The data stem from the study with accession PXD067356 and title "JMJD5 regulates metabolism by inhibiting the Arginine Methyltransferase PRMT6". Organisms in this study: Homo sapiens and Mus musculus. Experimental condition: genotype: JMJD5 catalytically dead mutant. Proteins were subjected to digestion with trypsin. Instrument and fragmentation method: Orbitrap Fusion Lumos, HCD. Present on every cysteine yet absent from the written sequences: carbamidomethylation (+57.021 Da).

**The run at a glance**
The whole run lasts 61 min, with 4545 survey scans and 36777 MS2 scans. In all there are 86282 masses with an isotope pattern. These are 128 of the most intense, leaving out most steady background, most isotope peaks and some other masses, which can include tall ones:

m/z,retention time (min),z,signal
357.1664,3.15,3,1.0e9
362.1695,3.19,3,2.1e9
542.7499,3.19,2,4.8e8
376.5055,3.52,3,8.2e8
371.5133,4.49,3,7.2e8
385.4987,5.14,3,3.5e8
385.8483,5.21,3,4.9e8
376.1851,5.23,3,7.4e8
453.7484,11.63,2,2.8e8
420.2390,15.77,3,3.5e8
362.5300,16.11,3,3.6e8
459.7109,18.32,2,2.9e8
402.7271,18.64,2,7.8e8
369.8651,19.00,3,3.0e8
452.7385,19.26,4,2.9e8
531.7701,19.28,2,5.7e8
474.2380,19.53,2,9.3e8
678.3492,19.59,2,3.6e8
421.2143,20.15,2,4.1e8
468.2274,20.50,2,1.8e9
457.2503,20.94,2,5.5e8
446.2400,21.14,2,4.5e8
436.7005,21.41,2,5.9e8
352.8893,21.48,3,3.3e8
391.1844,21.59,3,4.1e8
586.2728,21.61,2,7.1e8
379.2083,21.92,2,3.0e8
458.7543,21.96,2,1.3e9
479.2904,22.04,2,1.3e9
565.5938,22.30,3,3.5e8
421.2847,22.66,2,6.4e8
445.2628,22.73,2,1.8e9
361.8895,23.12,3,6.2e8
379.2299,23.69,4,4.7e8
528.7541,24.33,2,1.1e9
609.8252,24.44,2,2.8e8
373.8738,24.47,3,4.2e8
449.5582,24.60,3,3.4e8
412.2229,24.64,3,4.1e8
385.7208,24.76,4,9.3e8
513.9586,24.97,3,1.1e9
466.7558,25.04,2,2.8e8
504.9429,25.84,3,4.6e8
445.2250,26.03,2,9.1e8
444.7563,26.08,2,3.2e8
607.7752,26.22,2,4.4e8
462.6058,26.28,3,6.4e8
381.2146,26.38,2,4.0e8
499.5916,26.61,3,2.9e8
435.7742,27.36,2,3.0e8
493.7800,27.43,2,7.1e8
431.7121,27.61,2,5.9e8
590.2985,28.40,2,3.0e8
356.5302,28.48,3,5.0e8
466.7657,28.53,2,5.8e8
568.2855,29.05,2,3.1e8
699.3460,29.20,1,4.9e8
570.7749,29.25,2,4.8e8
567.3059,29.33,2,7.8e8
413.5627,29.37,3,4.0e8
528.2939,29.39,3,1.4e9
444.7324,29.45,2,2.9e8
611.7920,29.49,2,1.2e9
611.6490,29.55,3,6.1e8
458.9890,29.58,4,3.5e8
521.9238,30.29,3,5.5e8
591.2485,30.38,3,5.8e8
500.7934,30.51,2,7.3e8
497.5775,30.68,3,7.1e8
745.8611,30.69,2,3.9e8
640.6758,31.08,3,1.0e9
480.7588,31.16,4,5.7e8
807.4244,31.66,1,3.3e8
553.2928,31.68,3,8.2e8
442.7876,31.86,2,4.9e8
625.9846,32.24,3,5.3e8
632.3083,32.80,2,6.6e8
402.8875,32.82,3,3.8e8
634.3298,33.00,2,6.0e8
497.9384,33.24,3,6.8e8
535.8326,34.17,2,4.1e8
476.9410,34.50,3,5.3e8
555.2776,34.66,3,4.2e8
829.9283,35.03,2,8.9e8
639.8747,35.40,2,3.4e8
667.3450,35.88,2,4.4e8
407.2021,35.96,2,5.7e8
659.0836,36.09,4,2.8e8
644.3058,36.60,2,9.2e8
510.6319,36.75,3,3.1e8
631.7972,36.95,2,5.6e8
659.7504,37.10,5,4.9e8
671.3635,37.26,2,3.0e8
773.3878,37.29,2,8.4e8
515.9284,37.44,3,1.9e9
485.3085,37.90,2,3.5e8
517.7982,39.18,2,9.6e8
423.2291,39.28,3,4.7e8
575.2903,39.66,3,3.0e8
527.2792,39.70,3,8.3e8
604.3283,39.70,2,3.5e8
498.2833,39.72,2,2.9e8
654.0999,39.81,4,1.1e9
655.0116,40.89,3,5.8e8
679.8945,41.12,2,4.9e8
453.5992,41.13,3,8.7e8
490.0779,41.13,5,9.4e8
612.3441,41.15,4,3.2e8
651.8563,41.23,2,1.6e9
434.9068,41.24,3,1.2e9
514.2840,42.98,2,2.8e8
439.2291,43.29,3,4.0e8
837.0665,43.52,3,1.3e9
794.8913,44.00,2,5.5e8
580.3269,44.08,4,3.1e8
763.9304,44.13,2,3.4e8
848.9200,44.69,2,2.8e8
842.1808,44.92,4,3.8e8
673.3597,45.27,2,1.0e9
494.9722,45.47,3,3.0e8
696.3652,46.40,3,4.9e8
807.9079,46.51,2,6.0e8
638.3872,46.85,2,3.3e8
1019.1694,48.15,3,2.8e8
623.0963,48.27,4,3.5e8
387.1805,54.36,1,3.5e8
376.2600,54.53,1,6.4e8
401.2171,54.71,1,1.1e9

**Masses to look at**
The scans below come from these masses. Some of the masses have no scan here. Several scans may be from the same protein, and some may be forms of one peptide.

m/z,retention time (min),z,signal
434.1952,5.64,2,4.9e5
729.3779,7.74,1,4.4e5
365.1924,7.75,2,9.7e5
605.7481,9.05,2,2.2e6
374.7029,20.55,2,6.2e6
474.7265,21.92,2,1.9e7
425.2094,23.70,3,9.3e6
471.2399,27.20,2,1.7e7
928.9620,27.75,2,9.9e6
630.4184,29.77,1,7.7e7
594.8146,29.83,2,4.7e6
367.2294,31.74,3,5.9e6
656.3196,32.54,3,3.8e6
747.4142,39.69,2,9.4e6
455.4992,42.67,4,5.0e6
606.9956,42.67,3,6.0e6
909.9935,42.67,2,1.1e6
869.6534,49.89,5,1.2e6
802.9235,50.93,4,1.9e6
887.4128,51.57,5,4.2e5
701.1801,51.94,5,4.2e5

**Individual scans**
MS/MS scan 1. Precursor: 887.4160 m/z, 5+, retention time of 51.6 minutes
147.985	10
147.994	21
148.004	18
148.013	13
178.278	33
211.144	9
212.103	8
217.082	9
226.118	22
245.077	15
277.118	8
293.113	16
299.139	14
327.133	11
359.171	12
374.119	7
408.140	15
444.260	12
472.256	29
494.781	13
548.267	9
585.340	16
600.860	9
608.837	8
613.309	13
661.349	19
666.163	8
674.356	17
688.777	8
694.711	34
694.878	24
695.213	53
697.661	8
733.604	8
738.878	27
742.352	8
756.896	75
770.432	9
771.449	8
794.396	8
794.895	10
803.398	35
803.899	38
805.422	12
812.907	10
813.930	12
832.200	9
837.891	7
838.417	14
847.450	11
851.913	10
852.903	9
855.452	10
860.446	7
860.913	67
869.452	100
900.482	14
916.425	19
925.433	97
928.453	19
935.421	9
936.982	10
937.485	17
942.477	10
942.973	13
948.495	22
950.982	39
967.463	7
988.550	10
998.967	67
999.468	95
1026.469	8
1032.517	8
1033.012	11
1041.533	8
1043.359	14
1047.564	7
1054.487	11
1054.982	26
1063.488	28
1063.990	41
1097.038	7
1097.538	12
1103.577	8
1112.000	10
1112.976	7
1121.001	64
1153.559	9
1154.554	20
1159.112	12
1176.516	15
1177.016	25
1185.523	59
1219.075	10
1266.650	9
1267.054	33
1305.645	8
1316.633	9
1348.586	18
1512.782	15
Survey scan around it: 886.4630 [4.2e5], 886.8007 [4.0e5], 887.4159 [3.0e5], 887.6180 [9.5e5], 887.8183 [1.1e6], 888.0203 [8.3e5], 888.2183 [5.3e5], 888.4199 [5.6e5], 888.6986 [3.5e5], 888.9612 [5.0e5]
Annotated peaks: 988.550 is y8 | 494.781 is y8 2+ | 1103.577 is y9 | 608.837 is y10 2+ | 674.356 is y11 2+ | 738.878 is y12 2+ | 803.398 is y13 2+ | 860.913 is y14 2+ | 925.433 is y15 2+ | 998.967 is y16 2+ | 1063.488 is y17 2+ | 1121.001 is y18 2+ | 1185.523 is y19 2+ | 1267.054 is y20 2+ | 1348.586 is y21 2+ | 211.144 is b2 | 472.256 is b4 | 585.340 is b5 | 900.482 is b8 | 1512.782 is b13 | 756.896 is b13 2+ | 805.422 is b14 2+ | 869.452 is b15 2+ | 950.982 is b16 2+ | 1032.517 is b17 2+ | 1097.038 is b18 2+ | 1154.554 is b19 2+ | 1219.075 is b20 2+ | 794.396 is y13-H2O 2+ | 851.913 is y14-H2O 2+ | 916.425 is y15-H2O 2+ | 1054.487 is y17-H2O 2+ | 1054.982 is y17-NH3 2+ | 1112.000 is y18-H2O 2+ | 1176.516 is y19-H2O 2+ | 1177.016 is y19-NH3 2+ | 860.446 is b15-H2O 2+ | 942.477 is b16-NH3 2+ | 444.260 is a4 | 212.103 is int PN | 217.082 is int ED-CO | 226.118 is int PQ | 245.077 is int ED | 277.118 is int EF | 293.113 is int YE | 299.139 is int YY-CO | 327.133 is int YY | 359.171 is int PNF | 374.119 is int EDE | 408.140 is int YED | 613.309 is int PRPFD | 794.895 is y13-H2O 2+ iso1 | 803.899 is y13 2+ iso1 | 942.973 is b16-NH3 2+ iso1 | 999.468 is y16 2+ iso1 | 1033.012 is b17 2+ iso1 | 1063.990 is y17 2+ iso1 | 1097.538 is b18 2+ iso1
Candidate: LPNFLSVEPRPFDPQYYEDEFEDEEMLDEEGRTRLK, 0.95

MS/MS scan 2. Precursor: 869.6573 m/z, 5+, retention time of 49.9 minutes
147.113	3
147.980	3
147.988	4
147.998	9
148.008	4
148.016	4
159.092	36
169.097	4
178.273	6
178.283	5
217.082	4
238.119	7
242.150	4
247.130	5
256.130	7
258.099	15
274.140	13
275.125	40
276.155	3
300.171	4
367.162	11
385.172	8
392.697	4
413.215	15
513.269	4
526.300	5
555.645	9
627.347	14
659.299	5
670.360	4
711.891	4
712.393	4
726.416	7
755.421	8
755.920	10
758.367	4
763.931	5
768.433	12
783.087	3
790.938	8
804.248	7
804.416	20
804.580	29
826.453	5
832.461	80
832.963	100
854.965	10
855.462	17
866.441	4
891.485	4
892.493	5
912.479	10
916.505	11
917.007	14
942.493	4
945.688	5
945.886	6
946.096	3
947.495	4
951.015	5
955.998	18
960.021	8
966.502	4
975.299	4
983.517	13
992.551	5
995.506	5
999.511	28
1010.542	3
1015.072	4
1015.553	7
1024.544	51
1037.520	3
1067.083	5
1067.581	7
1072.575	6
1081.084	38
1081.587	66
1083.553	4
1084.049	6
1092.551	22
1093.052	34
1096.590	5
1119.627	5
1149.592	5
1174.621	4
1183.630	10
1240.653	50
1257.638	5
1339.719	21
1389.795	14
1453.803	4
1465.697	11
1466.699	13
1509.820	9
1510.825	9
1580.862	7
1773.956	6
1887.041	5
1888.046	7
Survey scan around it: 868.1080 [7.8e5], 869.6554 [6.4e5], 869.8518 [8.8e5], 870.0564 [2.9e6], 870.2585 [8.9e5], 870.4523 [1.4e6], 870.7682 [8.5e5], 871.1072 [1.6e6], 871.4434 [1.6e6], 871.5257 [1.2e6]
Annotated peaks: 147.113 is y1 | 276.155 is y2 | 413.215 is y3 | 526.300 is y4 | 627.347 is y5 | 726.416 is y6 | 855.462 is y7 | 983.517 is y8 | 1096.590 is y9 | 1183.630 is y10 | 1240.653 is y11 | 1339.719 is y12 | 670.360 is y12 2+ | 1509.820 is y14 | 755.421 is y14 2+ | 1580.862 is y15 | 790.938 is y15 2+ | 826.453 is y16 2+ | 854.965 is y17 2+ | 912.479 is y18 2+ | 955.998 is y19 2+ | 999.511 is y20 2+ | 1092.551 is y21 2+ | 275.125 is b2 | 392.697 is b7 2+ | 513.269 is b9 2+ | 711.891 is b12 2+ | 768.433 is b13 2+ | 832.461 is b14 2+ | 916.505 is b16 2+ | 960.021 is b17 2+ | 1024.544 is b18 2+ | 1081.084 is b19 2+ | 783.087 is b20 3+ | 1083.553 is b31 3+ | 951.015 is b17-H2O 2+ | 1072.575 is b19-NH3 2+ | 247.130 is a2 | 169.097 is int PA | 217.082 is int SE | 238.119 is int PAS-H2O | 242.150 is int LQ | 256.130 is int PAS | 300.171 is int LW | 385.172 is int PASE | 159.092 is imm W | 712.393 is b12 2+ iso1 | 755.920 is y14 2+ iso1 | 832.963 is b14 2+ iso1 | 917.007 is b16 2+ iso1 | 1081.587 is b19 2+ iso1 | 1093.052 is y21 2+ iso1 | 1510.825 is y14 iso1
Candidate: HHPNALNLQLRQLQPASELWSSDGAAGLVGSLQEVTIHEK, 0.99

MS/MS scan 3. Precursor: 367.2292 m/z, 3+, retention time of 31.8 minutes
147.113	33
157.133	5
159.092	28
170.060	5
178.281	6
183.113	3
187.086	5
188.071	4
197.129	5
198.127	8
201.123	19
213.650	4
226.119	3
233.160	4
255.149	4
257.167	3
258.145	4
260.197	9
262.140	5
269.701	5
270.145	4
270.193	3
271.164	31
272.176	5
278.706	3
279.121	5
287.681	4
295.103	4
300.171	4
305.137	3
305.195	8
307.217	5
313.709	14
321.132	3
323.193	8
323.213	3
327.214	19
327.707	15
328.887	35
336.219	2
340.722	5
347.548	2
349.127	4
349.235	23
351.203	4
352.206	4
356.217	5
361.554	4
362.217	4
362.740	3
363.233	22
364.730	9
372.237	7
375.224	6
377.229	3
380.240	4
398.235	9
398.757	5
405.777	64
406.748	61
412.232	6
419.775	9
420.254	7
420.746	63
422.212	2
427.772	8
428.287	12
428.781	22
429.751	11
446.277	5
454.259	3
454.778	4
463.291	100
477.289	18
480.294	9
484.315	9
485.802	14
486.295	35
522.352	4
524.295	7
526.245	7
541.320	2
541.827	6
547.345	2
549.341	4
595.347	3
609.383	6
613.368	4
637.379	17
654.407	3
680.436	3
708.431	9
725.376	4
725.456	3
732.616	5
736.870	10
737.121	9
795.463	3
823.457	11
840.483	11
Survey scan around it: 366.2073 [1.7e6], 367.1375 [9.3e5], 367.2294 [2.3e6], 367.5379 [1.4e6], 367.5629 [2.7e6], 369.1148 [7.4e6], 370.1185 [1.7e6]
Annotated peaks: 147.113 is y1 | 260.197 is y2 | 446.277 is y3 | 328.887 is y7 3+ | 541.320 is b4 | 271.164 is b4 2+ | 654.407 is b5 | 327.707 is b5 2+ | 840.483 is b6 | 420.746 is b6 2+ | 477.289 is b7 2+ | 427.772 is y6-NH3 2+ | 484.315 is y7-NH3 2+ | 524.295 is b4-NH3 | 637.379 is b5-NH3 | 823.457 is b6-NH3 | 412.232 is b6-NH3 2+ | 201.123 is a2 | 361.554 is parent-NH3 3+ | 159.092 is imm W
Candidate: DLRRIWLK, 0.90

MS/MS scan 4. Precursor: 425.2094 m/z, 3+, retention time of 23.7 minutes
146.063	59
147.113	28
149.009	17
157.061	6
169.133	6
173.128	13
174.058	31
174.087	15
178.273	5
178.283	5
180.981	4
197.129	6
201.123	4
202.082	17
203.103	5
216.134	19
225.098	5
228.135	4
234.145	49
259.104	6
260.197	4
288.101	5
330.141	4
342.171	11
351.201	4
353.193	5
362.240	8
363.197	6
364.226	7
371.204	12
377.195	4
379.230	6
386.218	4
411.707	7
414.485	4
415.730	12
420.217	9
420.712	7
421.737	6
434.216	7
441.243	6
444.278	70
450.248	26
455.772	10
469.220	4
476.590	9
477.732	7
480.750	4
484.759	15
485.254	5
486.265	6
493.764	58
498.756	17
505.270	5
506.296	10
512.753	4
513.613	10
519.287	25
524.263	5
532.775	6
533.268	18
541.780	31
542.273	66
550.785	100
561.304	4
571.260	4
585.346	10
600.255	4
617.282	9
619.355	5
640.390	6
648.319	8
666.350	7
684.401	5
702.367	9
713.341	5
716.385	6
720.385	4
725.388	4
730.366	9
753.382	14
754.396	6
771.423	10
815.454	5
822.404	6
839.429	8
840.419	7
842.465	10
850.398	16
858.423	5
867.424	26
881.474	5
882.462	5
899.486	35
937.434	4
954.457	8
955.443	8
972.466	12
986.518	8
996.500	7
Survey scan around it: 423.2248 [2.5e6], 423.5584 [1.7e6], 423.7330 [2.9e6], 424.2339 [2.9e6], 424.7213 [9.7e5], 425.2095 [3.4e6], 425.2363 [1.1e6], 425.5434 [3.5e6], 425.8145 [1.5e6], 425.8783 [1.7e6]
Annotated peaks: 147.113 is y1 | 234.145 is y2 | 371.204 is y3 | 640.390 is y5 | 771.423 is y6 | 386.218 is y6 2+ | 842.465 is y7 | 421.737 is y7 2+ | 899.486 is y8 | 450.248 is y8 2+ | 986.518 is y9 | 493.764 is y9 2+ | 550.785 is y10 2+ | 174.058 is b1 | 288.101 is b2 | 216.134 is y2-H2O | 353.193 is y3-H2O | 754.396 is y6-NH3 | 881.474 is y8-H2O | 882.462 is y8-NH3 | 441.243 is y8-H2O 2+ | 484.759 is y9-H2O 2+ | 485.254 is y9-NH3 2+ | 541.780 is y10-H2O 2+ | 542.273 is y10-NH3 2+ | 146.063 is a1 | 174.087 is int NS-CO | 202.082 is int NS | 225.098 is int HS | 259.104 is int NSG | 330.141 is int NSGA
Candidate: (ac)-MNSGAMRIHSK, 0.99

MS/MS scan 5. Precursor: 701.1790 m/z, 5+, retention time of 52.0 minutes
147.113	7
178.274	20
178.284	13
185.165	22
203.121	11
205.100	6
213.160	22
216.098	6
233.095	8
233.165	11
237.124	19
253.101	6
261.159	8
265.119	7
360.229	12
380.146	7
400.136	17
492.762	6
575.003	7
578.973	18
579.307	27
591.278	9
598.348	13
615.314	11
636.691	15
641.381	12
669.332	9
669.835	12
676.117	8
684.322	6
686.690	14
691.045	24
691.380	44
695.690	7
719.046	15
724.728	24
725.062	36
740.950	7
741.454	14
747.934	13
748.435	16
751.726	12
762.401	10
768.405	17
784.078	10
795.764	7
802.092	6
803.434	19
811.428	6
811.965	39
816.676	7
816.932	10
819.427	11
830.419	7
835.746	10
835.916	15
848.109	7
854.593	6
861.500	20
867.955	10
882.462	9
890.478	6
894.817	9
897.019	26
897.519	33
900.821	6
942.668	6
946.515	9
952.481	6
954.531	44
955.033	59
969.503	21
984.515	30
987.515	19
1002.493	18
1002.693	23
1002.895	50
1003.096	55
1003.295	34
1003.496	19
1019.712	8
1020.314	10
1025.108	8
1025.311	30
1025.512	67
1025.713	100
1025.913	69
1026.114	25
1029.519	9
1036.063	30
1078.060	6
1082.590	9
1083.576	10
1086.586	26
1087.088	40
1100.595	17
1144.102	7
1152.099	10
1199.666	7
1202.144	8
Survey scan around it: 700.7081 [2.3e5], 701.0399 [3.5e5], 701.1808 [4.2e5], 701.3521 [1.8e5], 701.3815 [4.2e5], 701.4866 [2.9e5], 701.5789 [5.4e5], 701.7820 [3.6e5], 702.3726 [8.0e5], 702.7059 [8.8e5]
Annotated peaks: 147.113 is y1 | 641.381 is y10 2+ | 747.934 is y12 2+ | 811.965 is y13 2+ | 861.500 is y14 2+ | 897.019 is y15 2+ | 598.348 is y15 3+ | 954.531 is y16 2+ | 636.691 is y16 3+ | 1036.063 is y17 2+ | 691.045 is y17 3+ | 1086.586 is y18 2+ | 724.728 is y18 3+ | 1152.099 is y19 2+ | 768.405 is y19 3+ | 213.160 is b2 | 360.229 is b3 | 803.434 is b7 | 987.515 is b9 | 1100.595 is b10 | 1199.666 is b11 | 969.503 is b9-H2O | 1082.590 is b10-H2O | 1083.576 is b10-NH3 | 185.165 is a2 | 380.146 is int TYD | 691.380 is y17 3+ iso1 | 725.062 is y18 3+ iso1 | 748.435 is y12 2+ iso1 | 897.519 is y15 2+ iso1 | 955.033 is y16 2+ iso1 | 1087.088 is y18 2+ iso1
Candidate: IVFLNTDPSIVMTYDAVQNVHSVWTLRRVK, 0.99

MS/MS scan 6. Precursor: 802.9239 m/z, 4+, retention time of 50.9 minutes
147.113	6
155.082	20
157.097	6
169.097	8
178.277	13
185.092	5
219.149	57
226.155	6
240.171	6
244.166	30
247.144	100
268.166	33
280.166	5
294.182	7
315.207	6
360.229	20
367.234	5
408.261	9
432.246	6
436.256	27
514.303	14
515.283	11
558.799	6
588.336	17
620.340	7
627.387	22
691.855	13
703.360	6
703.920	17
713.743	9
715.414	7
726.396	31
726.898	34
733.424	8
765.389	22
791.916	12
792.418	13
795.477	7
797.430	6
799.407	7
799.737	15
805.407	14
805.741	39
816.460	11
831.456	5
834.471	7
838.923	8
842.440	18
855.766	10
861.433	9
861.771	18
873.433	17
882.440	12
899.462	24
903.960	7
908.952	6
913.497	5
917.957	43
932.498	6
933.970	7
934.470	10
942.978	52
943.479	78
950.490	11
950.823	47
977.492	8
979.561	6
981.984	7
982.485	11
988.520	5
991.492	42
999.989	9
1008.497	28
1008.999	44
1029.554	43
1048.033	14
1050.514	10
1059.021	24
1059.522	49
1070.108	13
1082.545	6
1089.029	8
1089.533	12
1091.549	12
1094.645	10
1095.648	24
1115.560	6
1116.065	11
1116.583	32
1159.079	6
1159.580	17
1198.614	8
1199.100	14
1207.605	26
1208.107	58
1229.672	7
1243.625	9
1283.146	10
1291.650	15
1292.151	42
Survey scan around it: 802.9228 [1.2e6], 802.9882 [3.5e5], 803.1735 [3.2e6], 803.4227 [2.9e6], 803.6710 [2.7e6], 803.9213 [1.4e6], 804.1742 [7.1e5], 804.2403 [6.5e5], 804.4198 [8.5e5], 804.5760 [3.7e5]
Annotated peaks: 147.113 is y1 | 244.166 is y2 | 432.246 is y4 | 588.336 is y6 | 703.360 is y7 | 913.497 is y9 | 726.396 is y14 2+ | 791.916 is y15 2+ | 842.440 is y16 2+ | 899.462 is y17 2+ | 942.978 is y18 2+ | 1008.497 is y19 2+ | 1059.021 is y20 2+ | 1115.560 is y21 2+ | 1159.079 is y22 2+ | 1207.605 is y23 2+ | 805.407 is y23 3+ | 1291.650 is y25 2+ | 861.433 is y25 3+ | 950.490 is y28 3+ | 247.144 is b2 | 360.229 is b3 | 514.303 is b5 | 627.387 is b6 | 795.477 is b8 | 979.561 is b10 | 226.155 is y2-H2O | 933.970 is y18-H2O 2+ | 934.470 is y18-NH3 2+ | 999.989 is y19-NH3 2+ | 1050.514 is y20-NH3 2+ | 1199.100 is y23-NH3 2+ | 1283.146 is y25-NH3 2+ | 219.149 is a2 | 268.166 is int IPG | 436.256 is int PGLPA | 726.898 is y14 2+ iso1 | 792.418 is y15 2+ iso1 | 861.771 is y25 3+ iso1 | 943.479 is y18 2+ iso1 | 1008.999 is y19 2+ iso1 | 1059.522 is y20 2+ iso1 | 1116.065 is y21 2+ iso1 | 1208.107 is y23 2+ iso1 | 1292.151 is y25 2+ iso1
Candidate: VFIPGLPAPSLTMSNTMPRPSTPLDGVSTPK, 0.99

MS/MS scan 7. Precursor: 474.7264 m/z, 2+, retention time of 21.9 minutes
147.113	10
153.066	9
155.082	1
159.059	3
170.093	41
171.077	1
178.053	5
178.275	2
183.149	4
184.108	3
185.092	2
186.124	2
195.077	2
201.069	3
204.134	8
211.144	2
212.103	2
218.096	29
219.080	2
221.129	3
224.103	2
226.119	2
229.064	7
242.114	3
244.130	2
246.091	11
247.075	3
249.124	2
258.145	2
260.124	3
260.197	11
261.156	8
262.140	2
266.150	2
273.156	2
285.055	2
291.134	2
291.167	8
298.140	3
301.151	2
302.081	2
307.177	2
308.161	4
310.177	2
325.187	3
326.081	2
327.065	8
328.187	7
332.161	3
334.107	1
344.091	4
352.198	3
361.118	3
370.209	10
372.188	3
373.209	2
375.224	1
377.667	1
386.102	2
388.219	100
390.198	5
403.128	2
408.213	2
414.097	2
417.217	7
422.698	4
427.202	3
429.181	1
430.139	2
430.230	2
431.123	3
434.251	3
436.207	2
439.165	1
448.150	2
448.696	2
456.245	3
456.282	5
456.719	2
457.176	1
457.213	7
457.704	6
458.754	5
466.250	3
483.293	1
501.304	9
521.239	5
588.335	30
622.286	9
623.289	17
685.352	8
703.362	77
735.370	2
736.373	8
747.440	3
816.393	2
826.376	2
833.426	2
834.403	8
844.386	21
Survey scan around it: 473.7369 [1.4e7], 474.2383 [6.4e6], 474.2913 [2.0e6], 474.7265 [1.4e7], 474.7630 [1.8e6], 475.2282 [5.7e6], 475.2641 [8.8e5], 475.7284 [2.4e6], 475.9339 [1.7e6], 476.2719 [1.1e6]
Annotated peaks: 147.113 is y1 | 204.134 is y2 | 291.167 is y3 | 388.219 is y4 | 501.304 is y5 | 588.335 is y6 | 703.362 is y7 | 834.403 is y8 | 246.091 is b2 | 361.118 is b3 | 448.150 is b4 | 186.124 is y2-H2O | 273.156 is y3-H2O | 370.209 is y4-H2O | 483.293 is y5-H2O | 685.352 is y7-H2O | 816.393 is y8-H2O | 229.064 is b2-NH3 | 344.091 is b3-NH3 | 430.139 is b4-H2O | 431.123 is b4-NH3 | 218.096 is a2 | 183.149 is int LP-CO | 185.092 is int PS | 211.144 is int LP | 219.080 is int MD-CO | 224.103 is int PSG-H2O | 242.114 is int PSG | 247.075 is int MD | 334.107 is int MDS
Candidate: NMDSLPSGK, 0.99
Probable co-eluting peptide: NPLTMENK (2+, m/z 473.74): 212.103 is b2 | 261.156 is y2 | 325.187 is b3 | 390.198 is y3 | 521.239 is y4 | 622.286 is y5 | 735.370 is y6

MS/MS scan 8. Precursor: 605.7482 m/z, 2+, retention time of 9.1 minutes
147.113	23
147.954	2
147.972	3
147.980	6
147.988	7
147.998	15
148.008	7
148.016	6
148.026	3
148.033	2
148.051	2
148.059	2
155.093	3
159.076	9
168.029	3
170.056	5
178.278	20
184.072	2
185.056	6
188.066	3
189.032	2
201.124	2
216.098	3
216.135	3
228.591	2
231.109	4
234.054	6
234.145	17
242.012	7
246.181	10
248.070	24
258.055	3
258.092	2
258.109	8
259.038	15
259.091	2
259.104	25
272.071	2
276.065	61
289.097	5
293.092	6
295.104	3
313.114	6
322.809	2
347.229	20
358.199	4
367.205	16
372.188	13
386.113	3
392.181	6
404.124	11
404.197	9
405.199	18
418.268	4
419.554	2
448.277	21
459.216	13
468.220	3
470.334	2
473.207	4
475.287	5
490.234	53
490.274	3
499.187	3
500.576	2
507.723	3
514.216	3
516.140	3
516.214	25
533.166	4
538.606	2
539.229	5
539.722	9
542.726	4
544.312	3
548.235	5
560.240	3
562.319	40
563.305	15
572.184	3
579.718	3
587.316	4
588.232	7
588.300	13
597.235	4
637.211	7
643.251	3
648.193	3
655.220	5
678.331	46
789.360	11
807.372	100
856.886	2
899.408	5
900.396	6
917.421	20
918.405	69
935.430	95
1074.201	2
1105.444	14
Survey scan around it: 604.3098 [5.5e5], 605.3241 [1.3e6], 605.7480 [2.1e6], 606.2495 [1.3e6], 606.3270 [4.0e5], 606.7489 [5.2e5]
Annotated peaks: 147.113 is y1 | 246.181 is y2 | 347.229 is y3 | 448.277 is y4 | 563.305 is y5 | 678.331 is y6 | 807.372 is y7 | 935.430 is y8 | 468.220 is y8 2+ | 548.235 is y9 2+ | 276.065 is b2 | 404.124 is b3 | 533.166 is b4 | 648.193 is b5 | 789.360 is y7-H2O | 917.421 is y8-H2O | 918.405 is y8-NH3 | 459.216 is y8-H2O 2+ | 539.229 is y9-H2O 2+ | 539.722 is y9-NH3 2+ | 258.055 is b2-H2O | 386.113 is b3-H2O | 516.140 is b4-NH3 | 248.070 is a2 | 597.235 is parent-NH3 2+ | 201.124 is int TV | 258.109 is int QE | 289.097 is int CQ
Candidate: DCQEDDTTVK, 0.99

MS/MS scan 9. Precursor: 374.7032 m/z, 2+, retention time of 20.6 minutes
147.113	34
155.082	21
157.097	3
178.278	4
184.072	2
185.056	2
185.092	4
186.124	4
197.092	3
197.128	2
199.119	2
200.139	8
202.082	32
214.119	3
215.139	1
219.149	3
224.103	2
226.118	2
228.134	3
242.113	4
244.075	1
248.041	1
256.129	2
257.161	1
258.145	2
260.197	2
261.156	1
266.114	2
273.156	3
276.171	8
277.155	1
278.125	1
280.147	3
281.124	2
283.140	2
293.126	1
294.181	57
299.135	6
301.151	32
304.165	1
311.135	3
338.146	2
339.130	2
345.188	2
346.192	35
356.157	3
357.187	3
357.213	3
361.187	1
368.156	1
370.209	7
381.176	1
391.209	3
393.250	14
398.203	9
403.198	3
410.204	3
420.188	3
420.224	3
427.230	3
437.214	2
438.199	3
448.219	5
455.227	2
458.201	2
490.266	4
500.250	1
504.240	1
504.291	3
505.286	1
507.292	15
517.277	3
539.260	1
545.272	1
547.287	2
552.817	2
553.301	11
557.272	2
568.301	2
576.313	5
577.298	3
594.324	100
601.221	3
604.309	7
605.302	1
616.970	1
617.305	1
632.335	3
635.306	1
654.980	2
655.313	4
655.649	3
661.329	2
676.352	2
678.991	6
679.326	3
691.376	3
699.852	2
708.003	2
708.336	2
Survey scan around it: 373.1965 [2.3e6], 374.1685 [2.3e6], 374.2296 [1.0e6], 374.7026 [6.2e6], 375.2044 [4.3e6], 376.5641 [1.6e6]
Annotated peaks: 147.113 is y1 | 294.181 is y2 | 393.250 is y3 | 507.292 is y4 | 594.324 is y5 | 691.376 is y6 | 346.192 is y6 2+ | 155.082 is b2 | 242.113 is b3 | 356.157 is b4 | 455.227 is b5 | 276.171 is y2-H2O | 277.155 is y2-NH3 | 490.266 is y4-NH3 | 576.313 is y5-H2O | 577.298 is y5-NH3 | 224.103 is b3-H2O | 338.146 is b4-H2O | 339.130 is b4-NH3 | 437.214 is b5-H2O | 438.199 is b5-NH3 | 214.119 is a3 | 427.230 is a5 | 157.097 is int PS-CO | 184.072 is int SN-H2O | 185.092 is int PS | 202.082 is int SN | 281.124 is int PSN-H2O | 283.140 is int SNV-H2O | 299.135 is int PSN | 301.151 is int SNV | 361.187 is int NVF | 398.203 is int PSNV | 448.219 is int SNVF | 545.272 is int PSNVF
Candidate: GPSNVFK, 0.99

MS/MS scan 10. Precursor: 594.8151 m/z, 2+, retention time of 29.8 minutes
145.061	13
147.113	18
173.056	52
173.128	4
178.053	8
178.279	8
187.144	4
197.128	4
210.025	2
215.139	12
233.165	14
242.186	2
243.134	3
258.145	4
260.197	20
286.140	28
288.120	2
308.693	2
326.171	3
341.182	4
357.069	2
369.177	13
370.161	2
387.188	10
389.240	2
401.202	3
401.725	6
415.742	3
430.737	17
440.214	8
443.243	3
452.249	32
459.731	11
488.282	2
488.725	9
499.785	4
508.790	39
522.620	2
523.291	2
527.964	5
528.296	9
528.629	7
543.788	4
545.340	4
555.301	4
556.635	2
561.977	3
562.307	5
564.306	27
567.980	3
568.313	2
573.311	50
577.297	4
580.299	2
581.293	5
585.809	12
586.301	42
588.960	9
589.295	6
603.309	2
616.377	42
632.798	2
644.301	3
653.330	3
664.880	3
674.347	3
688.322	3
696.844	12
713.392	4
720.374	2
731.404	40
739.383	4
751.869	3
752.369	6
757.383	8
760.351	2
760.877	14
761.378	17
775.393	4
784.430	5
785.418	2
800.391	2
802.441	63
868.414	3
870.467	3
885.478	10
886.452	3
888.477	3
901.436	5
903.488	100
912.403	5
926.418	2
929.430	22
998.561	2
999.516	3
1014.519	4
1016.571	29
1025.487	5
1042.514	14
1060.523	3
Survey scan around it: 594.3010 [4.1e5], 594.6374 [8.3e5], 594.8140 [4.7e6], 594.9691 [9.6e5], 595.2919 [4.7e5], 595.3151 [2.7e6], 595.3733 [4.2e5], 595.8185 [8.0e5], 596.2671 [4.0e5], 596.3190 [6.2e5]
Annotated peaks: 147.113 is y1 | 260.197 is y2 | 389.240 is y3 | 545.340 is y4 | 802.441 is y6 | 401.725 is y6 2+ | 1060.523 is y8 | 258.145 is b2 | 387.188 is b3 | 800.391 is b6 | 929.430 is b7 | 1042.514 is b8 | 242.186 is y2-H2O | 784.430 is y6-H2O | 785.418 is y6-NH3 | 369.177 is b3-H2O | 370.161 is b3-NH3 | 912.403 is b7-NH3 | 1025.487 is b8-NH3 | 901.436 is a7 | 1014.519 is a8 | 585.809 is parent-H2O 2+ | 586.301 is parent-NH3 2+
Candidate: KEEEQREIK, 0.98

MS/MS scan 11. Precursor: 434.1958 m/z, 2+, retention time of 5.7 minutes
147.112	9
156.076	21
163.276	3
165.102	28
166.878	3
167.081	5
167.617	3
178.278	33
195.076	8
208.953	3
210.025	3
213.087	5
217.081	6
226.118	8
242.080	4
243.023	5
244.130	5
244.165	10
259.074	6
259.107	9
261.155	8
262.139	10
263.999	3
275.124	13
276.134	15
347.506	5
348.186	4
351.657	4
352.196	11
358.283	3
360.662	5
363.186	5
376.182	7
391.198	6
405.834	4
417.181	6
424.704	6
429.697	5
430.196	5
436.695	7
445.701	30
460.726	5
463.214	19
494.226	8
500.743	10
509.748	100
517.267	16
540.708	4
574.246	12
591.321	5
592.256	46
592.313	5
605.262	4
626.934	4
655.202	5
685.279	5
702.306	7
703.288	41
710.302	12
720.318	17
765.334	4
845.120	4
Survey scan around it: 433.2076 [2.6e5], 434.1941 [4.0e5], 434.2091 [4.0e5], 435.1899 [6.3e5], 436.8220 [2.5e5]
Annotated peaks: 147.112 is y1 | 262.139 is y2 | 376.182 is y3 | 463.214 is y4 | 592.256 is y5 | 720.318 is y6 | 360.662 is y6 2+ | 276.134 is b2 | 244.130 is y2-H2O | 574.246 is y5-H2O | 702.306 is y6-H2O | 703.288 is y6-NH3 | 351.657 is y6-H2O 2+ | 259.107 is b2-NH3
Candidate: FQESNDK, 0.99

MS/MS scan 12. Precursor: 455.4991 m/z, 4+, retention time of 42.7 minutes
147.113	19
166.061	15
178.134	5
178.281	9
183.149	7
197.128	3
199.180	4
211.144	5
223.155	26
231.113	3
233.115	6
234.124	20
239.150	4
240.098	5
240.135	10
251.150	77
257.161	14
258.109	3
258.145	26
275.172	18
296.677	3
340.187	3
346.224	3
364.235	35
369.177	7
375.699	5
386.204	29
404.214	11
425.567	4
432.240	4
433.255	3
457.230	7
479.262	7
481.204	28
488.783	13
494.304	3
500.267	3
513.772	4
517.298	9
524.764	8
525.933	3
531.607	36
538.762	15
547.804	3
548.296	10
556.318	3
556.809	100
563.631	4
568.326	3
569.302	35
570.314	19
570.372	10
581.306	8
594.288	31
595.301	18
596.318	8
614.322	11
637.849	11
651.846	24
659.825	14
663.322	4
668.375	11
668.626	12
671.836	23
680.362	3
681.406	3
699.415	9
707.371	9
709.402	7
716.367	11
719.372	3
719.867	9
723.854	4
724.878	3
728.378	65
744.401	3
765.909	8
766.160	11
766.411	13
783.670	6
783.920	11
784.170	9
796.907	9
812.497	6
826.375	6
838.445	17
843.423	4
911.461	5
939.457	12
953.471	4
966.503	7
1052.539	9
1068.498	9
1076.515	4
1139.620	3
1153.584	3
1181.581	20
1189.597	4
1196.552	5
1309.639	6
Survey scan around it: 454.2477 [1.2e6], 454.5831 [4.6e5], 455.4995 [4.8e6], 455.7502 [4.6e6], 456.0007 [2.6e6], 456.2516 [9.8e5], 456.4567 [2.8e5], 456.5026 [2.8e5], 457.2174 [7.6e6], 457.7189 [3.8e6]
Annotated peaks: 147.113 is y1 | 275.172 is y2 | 404.214 is y3 | 517.298 is y4 | 680.362 is y5 | 843.423 is y6 | 500.267 is y7 2+ | 556.809 is y8 2+ | 614.322 is y9 2+ | 671.836 is y10 2+ | 728.378 is y11 2+ | 796.907 is y12 2+ | 531.607 is y12 3+ | 569.302 is y13 3+ | 364.235 is b3 | 296.677 is b5 2+ | 707.371 is b6 | 488.783 is b8 2+ | 1139.620 is b9 | 570.314 is b9 2+ | 651.846 is b10 2+ | 257.161 is y2-H2O | 258.145 is y2-NH3 | 386.204 is y3-H2O | 547.804 is y8-H2O 2+ | 548.296 is y8-NH3 2+ | 719.372 is y11-H2O 2+ | 719.867 is y11-NH3 2+ | 346.224 is b3-H2O | 199.180 is a2 | 223.155 is int LH-CO | 240.098 is int EQ-H2O | 251.150 is int LH | 258.109 is int EQ | 433.255 is int IRY | 457.230 is int IDDI | 479.262 is int LHID | 481.204 is int HIDD | 596.318 is int IRYY
Candidate: ILHIDDIRYYIEQK, 0.99

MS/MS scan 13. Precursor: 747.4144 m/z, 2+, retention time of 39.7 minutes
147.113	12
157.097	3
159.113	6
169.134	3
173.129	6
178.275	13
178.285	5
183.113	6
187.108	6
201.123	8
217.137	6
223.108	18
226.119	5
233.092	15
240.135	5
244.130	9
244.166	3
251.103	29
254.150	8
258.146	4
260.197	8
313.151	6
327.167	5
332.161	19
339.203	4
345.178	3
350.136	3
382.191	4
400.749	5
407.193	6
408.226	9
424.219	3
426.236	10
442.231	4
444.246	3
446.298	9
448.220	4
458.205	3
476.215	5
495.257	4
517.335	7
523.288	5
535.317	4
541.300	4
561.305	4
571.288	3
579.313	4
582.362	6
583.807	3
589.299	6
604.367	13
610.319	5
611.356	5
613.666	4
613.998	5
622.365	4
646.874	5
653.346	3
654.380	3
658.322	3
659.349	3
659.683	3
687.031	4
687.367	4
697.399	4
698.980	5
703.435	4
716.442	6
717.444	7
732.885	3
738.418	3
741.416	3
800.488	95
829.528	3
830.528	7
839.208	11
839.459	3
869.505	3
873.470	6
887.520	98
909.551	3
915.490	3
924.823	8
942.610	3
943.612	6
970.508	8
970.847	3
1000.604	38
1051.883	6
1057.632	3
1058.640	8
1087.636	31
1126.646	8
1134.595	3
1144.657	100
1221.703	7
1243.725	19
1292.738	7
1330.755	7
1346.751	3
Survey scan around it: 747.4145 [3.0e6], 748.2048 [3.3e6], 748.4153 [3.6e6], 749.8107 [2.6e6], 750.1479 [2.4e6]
Annotated peaks: 147.113 is y1 | 260.197 is y2 | 446.298 is y4 | 517.335 is y5 | 604.367 is y6 | 703.435 is y7 | 800.488 is y8 | 400.749 is y8 2+ | 887.520 is y9 | 1000.604 is y10 | 1087.636 is y11 | 1144.657 is y12 | 1243.725 is y13 | 622.365 is y13 2+ | 1330.755 is y14 | 251.103 is b2 | 407.193 is b4 | 869.505 is y9-H2O | 535.317 is y11-H2O 2+ | 1126.646 is y12-H2O | 233.092 is b2-H2O | 332.161 is b3-H2O | 476.215 is b5-H2O | 589.299 is b6-H2O | 223.108 is a2 | 157.097 is int VG | 159.113 is int SV-CO | 173.129 is int SL-CO | 183.113 is int SL-H2O | 187.108 is int SV | 201.123 is int SL | 226.119 is int SVG-H2O | 240.135 is int GSL-H2O | 244.130 is int SVG | 258.146 is int GSL | 345.178 is int GSLS | 442.231 is int PVSAS | 541.300 is int PVSASV
Candidate: YSVGSLSPVSASVLK, 0.99

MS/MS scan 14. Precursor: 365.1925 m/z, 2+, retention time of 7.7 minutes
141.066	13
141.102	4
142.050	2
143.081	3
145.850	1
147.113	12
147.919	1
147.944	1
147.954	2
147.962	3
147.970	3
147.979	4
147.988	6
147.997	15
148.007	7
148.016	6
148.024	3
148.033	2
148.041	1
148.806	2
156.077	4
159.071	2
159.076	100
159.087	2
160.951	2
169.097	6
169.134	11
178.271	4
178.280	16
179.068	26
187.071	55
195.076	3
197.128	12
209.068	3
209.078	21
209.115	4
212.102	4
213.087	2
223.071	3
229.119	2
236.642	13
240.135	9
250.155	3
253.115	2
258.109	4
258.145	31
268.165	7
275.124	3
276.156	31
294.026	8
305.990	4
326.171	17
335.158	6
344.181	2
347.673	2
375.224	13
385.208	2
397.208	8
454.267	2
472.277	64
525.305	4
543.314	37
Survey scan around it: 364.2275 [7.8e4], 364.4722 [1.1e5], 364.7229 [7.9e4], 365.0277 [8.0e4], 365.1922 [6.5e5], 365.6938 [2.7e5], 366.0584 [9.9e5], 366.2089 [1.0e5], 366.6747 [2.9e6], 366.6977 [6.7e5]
Annotated peaks: 147.113 is y1 | 276.156 is y2 | 375.224 is y3 | 472.277 is y4 | 236.642 is y4 2+ | 543.314 is y5 | 187.071 is b2 | 258.109 is b3 | 258.145 is y2-H2O | 454.267 is y4-H2O | 525.305 is y5-H2O | 159.076 is a2 | 141.102 is int AP-CO | 143.081 is int AA | 169.097 is int AP | 169.134 is int PV-CO | 197.128 is int PV | 229.119 is int VE | 240.135 is int AAP | 268.165 is int APV | 326.171 is int PVE | 397.208 is int APVE
Candidate: DAAPVEK, 0.90

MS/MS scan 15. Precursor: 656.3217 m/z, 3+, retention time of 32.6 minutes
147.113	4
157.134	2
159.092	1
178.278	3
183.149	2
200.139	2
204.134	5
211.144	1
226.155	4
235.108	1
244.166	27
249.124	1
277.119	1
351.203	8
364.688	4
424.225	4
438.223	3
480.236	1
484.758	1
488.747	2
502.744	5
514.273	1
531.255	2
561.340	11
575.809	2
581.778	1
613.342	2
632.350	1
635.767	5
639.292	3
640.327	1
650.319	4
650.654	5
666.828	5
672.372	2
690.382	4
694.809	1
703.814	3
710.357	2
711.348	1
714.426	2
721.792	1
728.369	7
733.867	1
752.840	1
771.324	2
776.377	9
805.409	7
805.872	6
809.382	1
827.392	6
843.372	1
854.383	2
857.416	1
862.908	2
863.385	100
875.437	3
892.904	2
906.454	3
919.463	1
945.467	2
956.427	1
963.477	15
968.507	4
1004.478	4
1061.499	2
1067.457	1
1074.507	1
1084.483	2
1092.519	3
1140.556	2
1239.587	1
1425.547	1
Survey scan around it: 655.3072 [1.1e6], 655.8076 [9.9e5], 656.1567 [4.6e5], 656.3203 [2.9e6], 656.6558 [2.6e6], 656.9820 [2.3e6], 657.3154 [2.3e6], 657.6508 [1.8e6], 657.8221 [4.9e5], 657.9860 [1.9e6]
Annotated peaks: 147.113 is y1 | 204.134 is y2 | 351.203 is y3 | 561.340 is y5 | 690.382 is y6 | 805.409 is y7 | 906.454 is y8 | 963.477 is y9 | 1092.519 is y10 | 1239.587 is y11 | 862.908 is y15 2+ | 514.273 is b4 | 613.342 is b5 | 728.369 is b6 | 364.688 is b6 2+ | 875.437 is b7 | 438.223 is b7 2+ | 1004.478 is b8 | 502.744 is b8 2+ | 1061.499 is b9 | 531.255 is b9 2+ | 581.778 is b10 2+ | 639.292 is b11 2+ | 703.814 is b12 2+ | 672.372 is y6-H2O | 945.467 is y9-H2O | 1074.507 is y10-H2O | 249.124 is b4-NH3 2+ | 710.357 is b6-H2O | 711.348 is b6-NH3 | 694.809 is b12-H2O 2+ | 650.319 is parent-H2O 3+ | 650.654 is parent-H2O 3+ iso1
Candidate: NKRDVDFEGTDEPIFGK, 0.99

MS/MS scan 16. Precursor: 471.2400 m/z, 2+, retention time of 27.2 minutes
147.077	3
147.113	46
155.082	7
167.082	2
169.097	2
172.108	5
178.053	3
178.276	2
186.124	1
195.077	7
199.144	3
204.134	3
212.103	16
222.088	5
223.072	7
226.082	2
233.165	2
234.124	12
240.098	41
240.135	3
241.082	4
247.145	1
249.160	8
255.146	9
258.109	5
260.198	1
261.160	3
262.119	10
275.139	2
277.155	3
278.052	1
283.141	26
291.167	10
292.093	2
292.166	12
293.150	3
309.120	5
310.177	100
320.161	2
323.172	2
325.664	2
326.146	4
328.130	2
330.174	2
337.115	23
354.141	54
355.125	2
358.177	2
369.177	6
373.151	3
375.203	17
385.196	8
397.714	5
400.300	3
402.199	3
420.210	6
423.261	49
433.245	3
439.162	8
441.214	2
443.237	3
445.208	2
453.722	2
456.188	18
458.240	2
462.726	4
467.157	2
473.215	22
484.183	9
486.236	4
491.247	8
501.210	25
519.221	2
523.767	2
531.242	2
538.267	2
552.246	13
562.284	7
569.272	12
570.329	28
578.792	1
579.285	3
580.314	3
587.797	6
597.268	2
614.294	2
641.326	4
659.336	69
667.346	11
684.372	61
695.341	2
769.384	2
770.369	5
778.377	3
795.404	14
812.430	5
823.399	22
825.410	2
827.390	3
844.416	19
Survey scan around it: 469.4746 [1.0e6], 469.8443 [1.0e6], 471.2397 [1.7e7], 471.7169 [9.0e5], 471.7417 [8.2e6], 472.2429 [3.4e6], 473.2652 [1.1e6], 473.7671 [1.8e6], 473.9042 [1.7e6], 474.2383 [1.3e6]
Annotated peaks: 147.113 is y1 | 310.177 is y2 | 423.261 is y3 | 570.329 is y4 | 684.372 is y5 | 812.430 is y6 | 258.109 is b2 | 519.221 is b4 | 292.166 is y2-H2O | 293.150 is y2-NH3 | 277.155 is y4-NH3 2+ | 667.346 is y5-NH3 | 795.404 is y6-NH3 | 240.098 is b2-H2O | 241.082 is b2-NH3 | 354.141 is b3-H2O | 355.125 is b3-NH3 | 501.210 is b4-H2O | 614.294 is b5-H2O | 462.726 is parent-NH3 2+ | 233.165 is int FL-CO | 234.124 is int NF-CO | 261.160 is int FL | 262.119 is int NF | 375.203 is int NFL | 538.267 is int NFLY
Candidate: EQNFLYK, 0.99

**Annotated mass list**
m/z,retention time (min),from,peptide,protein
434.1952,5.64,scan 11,FQESNDK,ANAPC1
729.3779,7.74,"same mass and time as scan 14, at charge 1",DAAPVEK,ANAPC1
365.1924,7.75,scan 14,DAAPVEK,ANAPC1
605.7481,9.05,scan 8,DCQEDDTTVK,DBF4
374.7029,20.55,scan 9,GPSNVFK,MTREX
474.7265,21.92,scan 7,NMDSLPSGK,DBF4
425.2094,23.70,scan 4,(ac)-MNSGAMRIHSK,DBF4
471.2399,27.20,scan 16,EQNFLYK,DBF4
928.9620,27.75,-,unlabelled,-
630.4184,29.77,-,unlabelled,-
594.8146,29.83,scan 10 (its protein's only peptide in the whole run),KEEEQREIK,UBXN4 (rests on one peptide)
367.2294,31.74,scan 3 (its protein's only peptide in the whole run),DLRRIWLK,AURKAIP1 (rests on one peptide)
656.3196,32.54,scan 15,NKRDVDFEGTDEPIFGK,MTREX
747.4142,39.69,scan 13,YSVGSLSPVSASVLK,DBF4
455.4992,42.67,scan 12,ILHIDDIRYYIEQK,DBF4
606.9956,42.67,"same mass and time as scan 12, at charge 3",ILHIDDIRYYIEQK,DBF4
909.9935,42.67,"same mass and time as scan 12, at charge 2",ILHIDDIRYYIEQK,DBF4
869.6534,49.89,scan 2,HHPNALNLQLRQLQPASELWSSDGAAGLVGSLQEVTIHEK,ANAPC1
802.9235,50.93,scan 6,VFIPGLPAPSLTMSNTMPRPSTPLDGVSTPK,ANAPC1
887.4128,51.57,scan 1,LPNFLSVEPRPFDPQYYEDEFEDEEMLDEEGRTRLK,LEO1
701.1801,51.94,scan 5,IVFLNTDPSIVMTYDAVQNVHSVWTLRRVK,ANAPC1

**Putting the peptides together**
- Scans 2, 5, 6, 11 and 14: 5 peptides of Anaphase-promoting complex subunit 1 (ANAPC1, Q9H1A4). These scans cover residues 30-69, 246-275, 457-463, 478-484 and 509-539 of its 1944 residues.
- Scans 4, 7, 8, 12, 13 and 16: 6 peptides of Protein DBF4 homolog A (DBF4, Q9UBU7). These scans cover residues 1-11, 169-182, 353-367, 384-400 and 565-573 of its 674 residues.
- Scans 9 and 15: 2 peptides of Exosome RNA helicase MTR4 (MTREX, P42285). These scans cover residues 62-78 and 370-376 of its 1042 residues.